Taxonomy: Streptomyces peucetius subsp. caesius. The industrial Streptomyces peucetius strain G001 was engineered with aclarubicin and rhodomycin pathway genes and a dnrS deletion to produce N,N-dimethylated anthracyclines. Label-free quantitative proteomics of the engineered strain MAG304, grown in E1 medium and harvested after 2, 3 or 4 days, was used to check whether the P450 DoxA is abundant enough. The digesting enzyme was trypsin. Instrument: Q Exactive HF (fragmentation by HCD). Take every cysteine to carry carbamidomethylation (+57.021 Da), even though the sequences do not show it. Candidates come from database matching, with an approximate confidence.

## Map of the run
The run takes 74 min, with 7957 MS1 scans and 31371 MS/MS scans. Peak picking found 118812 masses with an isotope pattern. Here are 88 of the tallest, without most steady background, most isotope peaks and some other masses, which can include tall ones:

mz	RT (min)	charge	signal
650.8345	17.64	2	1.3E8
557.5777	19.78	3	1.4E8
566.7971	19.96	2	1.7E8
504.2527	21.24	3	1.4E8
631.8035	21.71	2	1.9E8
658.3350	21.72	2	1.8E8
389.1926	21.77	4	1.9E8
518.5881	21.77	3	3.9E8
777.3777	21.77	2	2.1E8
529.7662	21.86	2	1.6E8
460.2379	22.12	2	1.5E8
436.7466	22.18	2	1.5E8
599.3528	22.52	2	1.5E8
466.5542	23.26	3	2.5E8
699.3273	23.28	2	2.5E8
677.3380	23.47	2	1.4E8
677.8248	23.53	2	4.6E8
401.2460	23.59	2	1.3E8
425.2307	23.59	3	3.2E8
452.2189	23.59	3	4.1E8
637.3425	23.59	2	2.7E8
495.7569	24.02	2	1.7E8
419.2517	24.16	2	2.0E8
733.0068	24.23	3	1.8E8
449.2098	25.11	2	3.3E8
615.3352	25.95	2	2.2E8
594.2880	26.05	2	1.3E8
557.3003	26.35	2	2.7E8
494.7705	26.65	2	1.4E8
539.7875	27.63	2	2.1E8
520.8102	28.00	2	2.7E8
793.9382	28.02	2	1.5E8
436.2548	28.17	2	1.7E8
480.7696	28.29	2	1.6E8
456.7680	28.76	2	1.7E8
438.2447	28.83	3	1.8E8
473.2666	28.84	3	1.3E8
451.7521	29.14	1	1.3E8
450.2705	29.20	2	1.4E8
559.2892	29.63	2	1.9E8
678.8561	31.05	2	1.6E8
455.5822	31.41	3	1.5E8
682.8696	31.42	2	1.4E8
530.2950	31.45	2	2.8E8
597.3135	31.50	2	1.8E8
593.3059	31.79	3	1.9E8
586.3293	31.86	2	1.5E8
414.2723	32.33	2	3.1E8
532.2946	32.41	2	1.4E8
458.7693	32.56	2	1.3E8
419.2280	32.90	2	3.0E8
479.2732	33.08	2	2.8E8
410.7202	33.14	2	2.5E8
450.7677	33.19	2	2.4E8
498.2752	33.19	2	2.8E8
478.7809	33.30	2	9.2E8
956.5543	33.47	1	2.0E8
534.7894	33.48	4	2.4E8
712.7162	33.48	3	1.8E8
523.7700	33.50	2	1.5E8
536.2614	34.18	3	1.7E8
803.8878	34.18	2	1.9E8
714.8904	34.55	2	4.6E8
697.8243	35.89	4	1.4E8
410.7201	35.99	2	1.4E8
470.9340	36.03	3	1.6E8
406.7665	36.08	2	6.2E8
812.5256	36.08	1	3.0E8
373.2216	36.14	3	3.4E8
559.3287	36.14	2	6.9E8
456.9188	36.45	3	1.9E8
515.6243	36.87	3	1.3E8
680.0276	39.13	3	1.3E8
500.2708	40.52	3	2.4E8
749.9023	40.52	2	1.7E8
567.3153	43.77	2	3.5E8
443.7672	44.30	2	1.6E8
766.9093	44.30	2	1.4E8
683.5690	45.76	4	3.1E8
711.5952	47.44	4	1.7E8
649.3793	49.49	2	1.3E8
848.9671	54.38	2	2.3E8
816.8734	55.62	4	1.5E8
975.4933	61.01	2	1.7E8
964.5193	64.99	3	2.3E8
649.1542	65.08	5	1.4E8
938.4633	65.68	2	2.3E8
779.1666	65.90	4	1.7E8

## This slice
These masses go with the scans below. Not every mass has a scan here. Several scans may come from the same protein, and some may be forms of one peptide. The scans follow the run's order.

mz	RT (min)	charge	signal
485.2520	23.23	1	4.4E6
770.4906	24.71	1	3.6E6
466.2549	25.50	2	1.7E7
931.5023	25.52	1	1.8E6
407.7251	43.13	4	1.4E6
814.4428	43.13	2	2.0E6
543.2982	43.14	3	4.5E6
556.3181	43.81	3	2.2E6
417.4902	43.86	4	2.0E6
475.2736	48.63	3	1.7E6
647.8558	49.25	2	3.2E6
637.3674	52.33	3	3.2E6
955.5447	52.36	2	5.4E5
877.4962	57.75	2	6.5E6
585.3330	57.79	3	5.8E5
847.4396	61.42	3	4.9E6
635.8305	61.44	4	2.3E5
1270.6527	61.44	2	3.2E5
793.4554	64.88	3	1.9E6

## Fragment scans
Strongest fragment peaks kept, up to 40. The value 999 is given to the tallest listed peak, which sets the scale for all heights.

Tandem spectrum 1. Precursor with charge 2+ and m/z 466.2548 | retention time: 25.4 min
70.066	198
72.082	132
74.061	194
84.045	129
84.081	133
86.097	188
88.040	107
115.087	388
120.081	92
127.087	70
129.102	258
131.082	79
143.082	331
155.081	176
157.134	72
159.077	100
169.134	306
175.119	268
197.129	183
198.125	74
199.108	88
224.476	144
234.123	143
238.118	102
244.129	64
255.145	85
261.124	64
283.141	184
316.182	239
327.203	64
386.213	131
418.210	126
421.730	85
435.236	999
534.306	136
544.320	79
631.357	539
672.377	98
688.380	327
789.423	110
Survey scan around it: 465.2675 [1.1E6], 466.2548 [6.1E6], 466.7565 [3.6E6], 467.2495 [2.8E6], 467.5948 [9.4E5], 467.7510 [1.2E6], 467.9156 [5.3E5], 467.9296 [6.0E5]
ID: AATGPVPYR
Confidence in the match: firm
From: Cobaltochelatase subunit CobN (cobN, A0ABY6I545)
Peak assignments:
70.066	198	immonium P
72.082	132	immonium V
74.061	194	immonium T
84.045	129	unassigned
84.081	133	unassigned
86.097	188	unassigned
88.040	107	unassigned
115.087	388	a2
120.081	92	unassigned
127.087	70	int(GP-CO)
129.102	258	unassigned
131.082	79	int(TG-CO)
143.082	331	b2
155.081	176	int(GP)
157.134	72	unassigned
159.077	100	int(TG)
169.134	306	int(PV-CO)
175.119	268	y1
197.129	183	int(PV)
198.125	74	unassigned
199.108	88	unassigned
224.476	144	unassigned
234.123	143	unassigned
238.118	102	unassigned
244.129	64	b3
255.145	85	unassigned
261.124	64	int(PY)
283.141	184	b4-H2O
316.182	239	y5(2+)
327.203	64	unassigned
386.213	131	y7-H2O(2+)
418.210	126	y3-NH3
421.730	85	y8-H2O(2+)
435.236	999	y3
534.306	136	y4
544.320	79	unassigned
631.357	539	y5
672.377	98	unassigned
688.380	327	y6
789.423	110	y7

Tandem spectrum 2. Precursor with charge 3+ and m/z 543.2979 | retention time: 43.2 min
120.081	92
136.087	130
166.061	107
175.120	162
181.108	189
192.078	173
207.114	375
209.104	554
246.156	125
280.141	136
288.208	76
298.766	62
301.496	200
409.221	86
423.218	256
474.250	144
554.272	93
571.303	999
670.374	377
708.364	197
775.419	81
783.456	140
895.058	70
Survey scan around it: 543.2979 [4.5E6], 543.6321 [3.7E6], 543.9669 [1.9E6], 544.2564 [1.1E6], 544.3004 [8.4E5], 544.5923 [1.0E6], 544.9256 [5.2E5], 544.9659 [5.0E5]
ID: AHATLVDHLVPPMAR
Confidence in the match: firm
From: Cobaltochelatase subunit CobN (cobN, A0ABY6I545)
Peak assignments:
120.081	92	unassigned
136.087	130	unassigned
166.061	107	unassigned
175.120	162	y1
181.108	189	a2
192.078	173	unassigned
207.114	375	unassigned
209.104	554	b2
246.156	125	y2
280.141	136	b3
288.208	76	unassigned
298.766	62	unassigned
301.496	200	unassigned
409.221	86	unassigned
423.218	256	b8(2+)
474.250	144	y4
554.272	93	y5-NH3
571.303	999	y5
670.374	377	y6
708.364	197	b7
775.419	81	unassigned
783.456	140	y7
895.058	70	unassigned

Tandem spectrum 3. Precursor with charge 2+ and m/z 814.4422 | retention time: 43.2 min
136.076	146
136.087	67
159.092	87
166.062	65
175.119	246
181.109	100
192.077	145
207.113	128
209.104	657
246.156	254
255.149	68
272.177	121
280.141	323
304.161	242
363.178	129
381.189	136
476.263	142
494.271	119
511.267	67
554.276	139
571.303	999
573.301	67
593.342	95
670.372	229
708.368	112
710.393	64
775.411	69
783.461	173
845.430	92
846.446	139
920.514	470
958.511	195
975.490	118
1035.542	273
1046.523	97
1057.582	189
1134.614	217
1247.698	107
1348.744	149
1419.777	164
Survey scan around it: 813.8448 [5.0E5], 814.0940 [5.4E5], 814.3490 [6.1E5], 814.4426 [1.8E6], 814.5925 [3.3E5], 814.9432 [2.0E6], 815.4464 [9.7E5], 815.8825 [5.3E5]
Same neutral mass as scan 2, at another charge and at about the same time. Recurring here: that scan's b2, b3, b7, y1, y2, y5, y6 and y7.
ID: AHATLVDHLVPPMAR
Confidence in the match: firm
From: Cobaltochelatase subunit CobN (cobN, A0ABY6I545)
Peak assignments:
136.076	146	unassigned
136.087	67	unassigned
159.092	87	unassigned
166.062	65	unassigned
175.119	246	y1
181.109	100	a2
192.077	145	unassigned
207.113	128	unassigned
209.104	657	b2
246.156	254	y2
255.149	68	unassigned
272.177	121	unassigned
280.141	323	b3
304.161	242	unassigned
363.178	129	b4-H2O
381.189	136	b4
476.263	142	b5-H2O
494.271	119	b5
511.267	67	unassigned
554.276	139	y5-NH3
571.303	999	y5
573.301	67	unassigned
593.342	95	b6
670.372	229	y6
708.368	112	b7
710.393	64	y13(2+)
775.411	69	unassigned
783.461	173	y7
845.430	92	b8
846.446	139	unassigned
920.514	470	y8
958.511	195	b9
975.490	118	unassigned
1035.542	273	y9
1046.523	97	unassigned
1057.582	189	b10
1134.614	217	y10
1247.698	107	y11
1348.744	149	y12
1419.777	164	y13

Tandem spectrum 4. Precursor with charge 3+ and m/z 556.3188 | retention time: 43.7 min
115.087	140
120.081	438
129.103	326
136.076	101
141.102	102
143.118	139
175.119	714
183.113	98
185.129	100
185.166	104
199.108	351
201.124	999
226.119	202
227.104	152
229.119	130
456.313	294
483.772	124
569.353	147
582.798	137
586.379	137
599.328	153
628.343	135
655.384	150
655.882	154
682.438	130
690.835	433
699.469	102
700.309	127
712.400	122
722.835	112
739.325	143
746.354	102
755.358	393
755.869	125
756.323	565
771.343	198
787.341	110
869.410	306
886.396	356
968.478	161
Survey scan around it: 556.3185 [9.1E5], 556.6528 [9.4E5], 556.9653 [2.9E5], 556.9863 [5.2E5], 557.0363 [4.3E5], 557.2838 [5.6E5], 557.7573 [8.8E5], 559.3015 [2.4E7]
ID: SRNPEGDIVLAALRR
Confidence in the match: firm
From: Cobaltochelatase subunit CobN (cobN, A0ABY6I545)
Peak assignments:
115.087	140	unassigned
120.081	438	unassigned
129.103	326	unassigned
136.076	101	unassigned
141.102	102	unassigned
143.118	139	unassigned
175.119	714	y1
183.113	98	unassigned
185.129	100	unassigned
185.166	104	unassigned
199.108	351	unassigned
201.124	999	unassigned
226.119	202	unassigned
227.104	152	unassigned
229.119	130	unassigned
456.313	294	y8(2+)
483.772	124	unassigned
569.353	147	y5-NH3
582.798	137	unassigned
586.379	137	y5
599.328	153	unassigned
628.343	135	unassigned
655.384	150	y12(2+)
655.882	154	y12(2+) isotope
682.438	130	y6-NH3
690.835	433	unassigned
699.469	102	y6
700.309	127	unassigned
712.400	122	y13(2+)
722.835	112	unassigned
739.325	143	unassigned
746.354	102	unassigned
755.358	393	unassigned
755.869	125	unassigned
756.323	565	b7
771.343	198	unassigned
787.341	110	unassigned
869.410	306	b8
886.396	356	unassigned
968.478	161	b9

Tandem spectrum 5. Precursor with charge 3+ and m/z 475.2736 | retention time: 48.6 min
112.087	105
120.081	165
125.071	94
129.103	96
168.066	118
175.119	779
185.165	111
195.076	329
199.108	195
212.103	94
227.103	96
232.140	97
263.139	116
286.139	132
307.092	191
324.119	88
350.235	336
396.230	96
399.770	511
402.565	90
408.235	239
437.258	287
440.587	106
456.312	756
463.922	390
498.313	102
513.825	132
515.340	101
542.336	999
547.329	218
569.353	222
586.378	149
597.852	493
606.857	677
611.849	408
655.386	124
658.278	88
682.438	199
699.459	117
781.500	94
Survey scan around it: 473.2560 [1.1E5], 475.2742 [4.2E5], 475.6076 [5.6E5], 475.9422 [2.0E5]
Compared with scan 4, the neutral mass is about 243.14 Da lighter. The peaks in common include that scan's y1, y5, y6, y8(2+) and y12(2+).
ID: NPEGDIVLAALRR
Confidence in the match: firm
From: Cobaltochelatase subunit CobN (cobN, A0ABY6I545)
Peak assignments:
112.087	105	immonium R-NH3
120.081	165	unassigned
125.071	94	unassigned
129.103	96	unassigned
168.066	118	unassigned
175.119	779	y1
185.165	111	unassigned
195.076	329	b2-NH3
199.108	195	int(PE-CO)
212.103	94	b2
227.103	96	int(PE)
232.140	97	unassigned
263.139	116	unassigned
286.139	132	int(GDI)
307.092	191	unassigned
324.119	88	b3-NH3
350.235	336	y6(2+)
396.230	96	unassigned
399.770	511	y7(2+)
402.565	90	unassigned
408.235	239	unassigned
437.258	287	y12(3+)
440.587	106	unassigned
456.312	756	y8(2+)
463.922	390	unassigned
498.313	102	y4-NH3
513.825	132	y9(2+)
515.340	101	y4
542.336	999	y10(2+)
547.329	218	unassigned
569.353	222	y5-NH3
586.378	149	y5
597.852	493	y11-H2O(2+)
606.857	677	y11(2+)
611.849	408	unassigned
655.386	124	y12(2+)
658.278	88	unassigned
682.438	199	y6-NH3
699.459	117	y6
781.500	94	y7-NH3

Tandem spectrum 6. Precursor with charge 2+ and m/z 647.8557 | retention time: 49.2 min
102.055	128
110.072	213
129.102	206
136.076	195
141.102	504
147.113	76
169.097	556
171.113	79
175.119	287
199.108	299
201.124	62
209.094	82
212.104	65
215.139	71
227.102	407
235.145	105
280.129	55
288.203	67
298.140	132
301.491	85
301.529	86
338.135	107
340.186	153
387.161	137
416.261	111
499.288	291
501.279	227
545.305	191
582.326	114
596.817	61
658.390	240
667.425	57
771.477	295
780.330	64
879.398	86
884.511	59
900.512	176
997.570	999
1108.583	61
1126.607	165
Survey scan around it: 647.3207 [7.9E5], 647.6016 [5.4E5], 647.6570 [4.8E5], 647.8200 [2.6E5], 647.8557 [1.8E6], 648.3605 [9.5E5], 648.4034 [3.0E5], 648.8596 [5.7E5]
ID: APEPELLEQLR
Confidence in the match: firm
From: Cobaltochelatase subunit CobN (cobN, A0ABY6I545)
Peak assignments:
102.055	128	immonium E
110.072	213	unassigned
129.102	206	unassigned
136.076	195	unassigned
141.102	504	a2
147.113	76	unassigned
169.097	556	b2
171.113	79	unassigned
175.119	287	y1
199.108	299	int(PE-CO)
201.124	62	unassigned
209.094	82	int(PE-H2O)
212.104	65	unassigned
215.139	71	unassigned
227.102	407	int(PE)
235.145	105	unassigned
280.129	55	b3-H2O
288.203	67	y2
298.140	132	b3
301.491	85	unassigned
301.529	86	unassigned
338.135	107	unassigned
340.186	153	int(PEL)
387.161	137	unassigned
416.261	111	y3
499.288	291	y8(2+)
501.279	227	unassigned
545.305	191	y4
582.326	114	unassigned
596.817	61	unassigned
658.390	240	y5
667.425	57	unassigned
771.477	295	y6
780.330	64	unassigned
879.398	86	unassigned
884.511	59	unassigned
900.512	176	y7
997.570	999	y8
1108.583	61	unassigned
1126.607	165	y9

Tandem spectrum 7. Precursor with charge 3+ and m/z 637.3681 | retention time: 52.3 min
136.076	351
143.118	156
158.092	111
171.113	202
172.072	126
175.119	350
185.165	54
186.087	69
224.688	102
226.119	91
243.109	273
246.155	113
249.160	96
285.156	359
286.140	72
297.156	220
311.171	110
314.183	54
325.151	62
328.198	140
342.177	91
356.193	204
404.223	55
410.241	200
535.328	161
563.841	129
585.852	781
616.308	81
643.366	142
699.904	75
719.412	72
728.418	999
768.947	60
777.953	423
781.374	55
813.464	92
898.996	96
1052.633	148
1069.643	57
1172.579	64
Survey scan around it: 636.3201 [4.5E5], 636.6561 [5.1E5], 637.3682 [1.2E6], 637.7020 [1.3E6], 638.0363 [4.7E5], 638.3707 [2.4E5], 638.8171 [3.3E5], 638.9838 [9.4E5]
ID: IGNAVGLDTPASAVSLLRR
Confidence in the match: firm
From: Cobaltochelatase subunit CobN (cobN, A0ABY6I545)
Peak assignments:
136.076	351	unassigned
143.118	156	a2
158.092	111	y1-NH3
171.113	202	b2
172.072	126	int(GN)
175.119	350	y1
185.165	54	unassigned
186.087	69	int(NA)
224.688	102	unassigned
226.119	91	unassigned
243.109	273	int(GNA)
246.155	113	unassigned
249.160	96	unassigned
285.156	359	b3
286.140	72	int(GLD)
297.156	220	unassigned
311.171	110	unassigned
314.183	54	unassigned
325.151	62	unassigned
328.198	140	a4
342.177	91	int(GNAV)
356.193	204	b4
404.223	55	unassigned
410.241	200	unassigned
535.328	161	y10(2+)
563.841	129	unassigned
585.852	781	y11(2+)
616.308	81	unassigned
643.366	142	y12(2+)
699.904	75	y13(2+)
719.412	72	y14-H2O(2+)
728.418	999	y14(2+)
768.947	60	y15-H2O(2+)
777.953	423	y15(2+)
781.374	55	unassigned
813.464	92	y16(2+)
898.996	96	y18(2+)
1052.633	148	unassigned
1069.643	57	y10
1172.579	64	unassigned

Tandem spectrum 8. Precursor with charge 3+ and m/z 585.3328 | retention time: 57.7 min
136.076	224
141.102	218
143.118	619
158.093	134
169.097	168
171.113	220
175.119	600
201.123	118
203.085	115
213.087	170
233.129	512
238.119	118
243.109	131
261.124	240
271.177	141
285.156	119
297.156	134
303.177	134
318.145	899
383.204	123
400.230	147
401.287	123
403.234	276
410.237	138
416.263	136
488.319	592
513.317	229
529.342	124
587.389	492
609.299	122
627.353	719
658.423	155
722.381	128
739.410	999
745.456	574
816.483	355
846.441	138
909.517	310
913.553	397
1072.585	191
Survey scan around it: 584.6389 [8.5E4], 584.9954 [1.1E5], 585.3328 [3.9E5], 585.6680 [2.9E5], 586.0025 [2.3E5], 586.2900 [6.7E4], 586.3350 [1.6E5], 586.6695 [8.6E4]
Relative to scan 7, the neutral mass is about 156.11 Da lighter. The peaks in common include scan 7's b2, b3 and y1. Shifted by that mass: that scan's y10 to 913.553 (y9 here).
ID: IGNAVGLDTPASAVSLLR
Confidence in the match: firm
From: Cobaltochelatase subunit CobN (cobN, A0ABY6I545)
Peak assignments:
136.076	224	unassigned
141.102	218	int(PA-CO)
143.118	619	a2
158.093	134	y1-NH3
169.097	168	int(PA)
171.113	220	b2
175.119	600	y1
201.123	118	int(SL)
203.085	115	unassigned
213.087	170	unassigned
233.129	512	unassigned
238.119	118	unassigned
243.109	131	int(GNA)
261.124	240	unassigned
271.177	141	y2-NH3
285.156	119	b3
297.156	134	unassigned
303.177	134	unassigned
318.145	899	unassigned
383.204	123	unassigned
400.230	147	unassigned
401.287	123	y3
403.234	276	unassigned
410.237	138	unassigned
416.263	136	unassigned
488.319	592	y4
513.317	229	unassigned
529.342	124	unassigned
587.389	492	y5
609.299	122	unassigned
627.353	719	unassigned
658.423	155	y6
722.381	128	b8-H2O
739.410	999	unassigned
745.456	574	y7
816.483	355	unassigned
846.441	138	unassigned
909.517	310	unassigned
913.553	397	y9
1072.585	191	unassigned

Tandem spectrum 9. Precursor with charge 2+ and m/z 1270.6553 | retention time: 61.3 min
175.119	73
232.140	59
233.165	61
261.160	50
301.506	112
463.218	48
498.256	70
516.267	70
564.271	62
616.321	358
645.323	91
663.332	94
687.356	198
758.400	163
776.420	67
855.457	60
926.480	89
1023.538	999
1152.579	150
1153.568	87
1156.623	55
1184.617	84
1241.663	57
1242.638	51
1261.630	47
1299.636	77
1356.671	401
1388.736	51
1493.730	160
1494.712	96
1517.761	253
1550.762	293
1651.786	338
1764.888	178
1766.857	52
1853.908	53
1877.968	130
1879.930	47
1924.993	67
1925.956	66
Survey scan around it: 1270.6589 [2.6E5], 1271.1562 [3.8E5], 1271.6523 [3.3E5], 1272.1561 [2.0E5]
ID: FLSDTVLLTGHGFEPPAAAPTWGR
Confidence in the match: firm
From: Cobaltochelatase subunit CobN (cobN, A0ABY6I545)
Peak assignments:
175.119	73	y1
232.140	59	y2
233.165	61	a2
261.160	50	b2
301.506	112	unassigned
463.218	48	b4
498.256	70	unassigned
516.267	70	unassigned
564.271	62	b5
616.321	358	y5
645.323	91	b6-H2O
663.332	94	b6
687.356	198	y6
758.400	163	y7
776.420	67	b7
855.457	60	unassigned
926.480	89	y9
1023.538	999	y10
1152.579	150	y11
1153.568	87	unassigned
1156.623	55	unassigned
1184.617	84	b11
1241.663	57	b12
1242.638	51	unassigned
1261.630	47	p-H2O(2+)
1299.636	77	y12
1356.671	401	y13
1388.736	51	b13
1493.730	160	y14
1494.712	96	unassigned
1517.761	253	b14
1550.762	293	y15
1651.786	338	y16
1764.888	178	y17
1766.857	52	unassigned
1853.908	53	unassigned
1877.968	130	y18
1879.930	47	unassigned
1924.993	67	b19
1925.956	66	unassigned

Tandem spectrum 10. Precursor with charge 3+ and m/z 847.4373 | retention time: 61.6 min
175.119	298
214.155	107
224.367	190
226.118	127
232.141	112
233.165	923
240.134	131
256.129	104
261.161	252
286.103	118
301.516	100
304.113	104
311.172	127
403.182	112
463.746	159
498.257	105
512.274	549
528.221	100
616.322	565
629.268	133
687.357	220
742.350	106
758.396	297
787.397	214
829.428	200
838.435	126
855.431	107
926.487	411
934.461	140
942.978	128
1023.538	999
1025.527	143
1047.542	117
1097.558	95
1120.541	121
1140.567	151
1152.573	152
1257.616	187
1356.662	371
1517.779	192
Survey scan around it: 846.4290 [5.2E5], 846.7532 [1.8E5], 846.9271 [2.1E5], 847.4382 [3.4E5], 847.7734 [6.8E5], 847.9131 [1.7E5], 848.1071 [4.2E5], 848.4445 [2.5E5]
The same neutral mass as scan 9, in a different charge state and at about the same time. Shared peaks include scan 9's y2, y5, y6, y7, y9, y10, y11 and y13.
ID: FLSDTVLLTGHGFEPPAAAPTWGR
Confidence in the match: good
From: Cobaltochelatase subunit CobN (cobN, A0ABY6I545)
Peak assignments:
175.119	298	y1
214.155	107	unassigned
224.367	190	unassigned
226.118	127	unassigned
232.141	112	y2
233.165	923	a2
240.134	131	int(PAA)
256.129	104	unassigned
261.161	252	b2
286.103	118	int(SDT-H2O)
301.516	100	unassigned
304.113	104	int(SDT)
311.172	127	int(PAAA)
403.182	112	int(SDTV)
463.746	159	y9(2+)
498.257	105	unassigned
512.274	549	y10(2+)
528.221	100	unassigned
616.322	565	y5
629.268	133	unassigned
687.357	220	y6
742.350	106	unassigned
758.396	297	y7
787.397	214	unassigned
829.428	200	y8
838.435	126	unassigned
855.431	107	unassigned
926.487	411	y9
934.461	140	unassigned
942.978	128	unassigned
1023.538	999	y10
1025.527	143	unassigned
1047.542	117	unassigned
1097.558	95	unassigned
1120.541	121	unassigned
1140.567	151	y22(2+)
1152.573	152	y11
1257.616	187	unassigned
1356.662	371	y13
1517.779	192	b14

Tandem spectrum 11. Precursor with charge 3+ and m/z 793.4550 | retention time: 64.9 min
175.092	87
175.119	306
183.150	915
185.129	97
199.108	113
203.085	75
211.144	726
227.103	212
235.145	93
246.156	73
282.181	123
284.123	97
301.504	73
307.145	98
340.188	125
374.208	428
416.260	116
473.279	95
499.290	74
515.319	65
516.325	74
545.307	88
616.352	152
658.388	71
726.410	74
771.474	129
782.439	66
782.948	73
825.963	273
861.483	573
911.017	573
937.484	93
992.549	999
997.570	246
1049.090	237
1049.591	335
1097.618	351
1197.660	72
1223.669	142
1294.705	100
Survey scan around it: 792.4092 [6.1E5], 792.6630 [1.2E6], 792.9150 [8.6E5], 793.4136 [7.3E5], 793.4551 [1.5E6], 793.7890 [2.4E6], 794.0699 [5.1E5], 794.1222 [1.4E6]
Against scan 6, this peptide measures about 1083.65 Da heavier. Recurring here: scan 6's y1, y3, y4, y5, y6, y8 and y8(2+).
ID: ALPLYVASLRAPEPELLEQLR
Confidence in the match: firm
From: Cobaltochelatase subunit CobN (cobN, A0ABY6I545)
Peak assignments:
175.092	87	unassigned
175.119	306	y1
183.150	915	int(LP-CO)
185.129	97	b2
199.108	113	int(PE-CO)
203.085	75	unassigned
211.144	726	int(LP)
227.103	212	int(PE)
235.145	93	unassigned
246.156	73	unassigned
282.181	123	b3
284.123	97	unassigned
301.504	73	unassigned
307.145	98	unassigned
340.188	125	int(PEL)
374.208	428	int(PLY)
416.260	116	y3
473.279	95	int(PLYV)
499.290	74	y8(2+)
515.319	65	unassigned
516.325	74	unassigned
545.307	88	y4
616.352	152	unassigned
658.388	71	y5
726.410	74	unassigned
771.474	129	y6
782.439	66	unassigned
782.948	73	unassigned
825.963	273	y14(2+)
861.483	573	y15(2+)
911.017	573	y16(2+)
937.484	93	unassigned
992.549	999	y17(2+)
997.570	246	y8
1049.090	237	y18(2+)
1049.591	335	y18(2+) isotope
1097.618	351	y19(2+)
1197.660	72	unassigned
1223.669	142	y10
1294.705	100	y11

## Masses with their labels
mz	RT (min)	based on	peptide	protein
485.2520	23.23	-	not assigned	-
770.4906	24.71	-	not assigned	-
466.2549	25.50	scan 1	AATGPVPYR	cobN
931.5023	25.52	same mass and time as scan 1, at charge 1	AATGPVPYR	cobN
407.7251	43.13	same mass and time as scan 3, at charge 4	AHATLVDHLVPPMAR	cobN
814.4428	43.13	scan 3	AHATLVDHLVPPMAR	cobN
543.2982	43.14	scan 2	AHATLVDHLVPPMAR	cobN
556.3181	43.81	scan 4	SRNPEGDIVLAALRR	cobN
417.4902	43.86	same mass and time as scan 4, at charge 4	SRNPEGDIVLAALRR	cobN
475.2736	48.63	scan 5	NPEGDIVLAALRR	cobN
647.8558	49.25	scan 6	APEPELLEQLR	cobN
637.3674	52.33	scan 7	IGNAVGLDTPASAVSLLRR	cobN
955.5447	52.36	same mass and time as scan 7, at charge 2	IGNAVGLDTPASAVSLLRR	cobN
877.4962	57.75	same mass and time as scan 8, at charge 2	IGNAVGLDTPASAVSLLR	cobN
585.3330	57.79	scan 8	IGNAVGLDTPASAVSLLR	cobN
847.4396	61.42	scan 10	FLSDTVLLTGHGFEPPAAAPTWGR	cobN
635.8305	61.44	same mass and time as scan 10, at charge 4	FLSDTVLLTGHGFEPPAAAPTWGR	cobN
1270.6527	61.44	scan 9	FLSDTVLLTGHGFEPPAAAPTWGR	cobN
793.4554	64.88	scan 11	ALPLYVASLRAPEPELLEQLR	cobN

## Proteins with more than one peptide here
- Scans 1, 2, 3, 4, 5, 6, 7, 8, 9, 10 and 11: 9 peptides of Cobaltochelatase subunit CobN (cobN, A0ABY6I545). These scans cover residues 31-39, 131-154, 200-220, 361-379, 466-480 and 586-600 of its 1212 residues.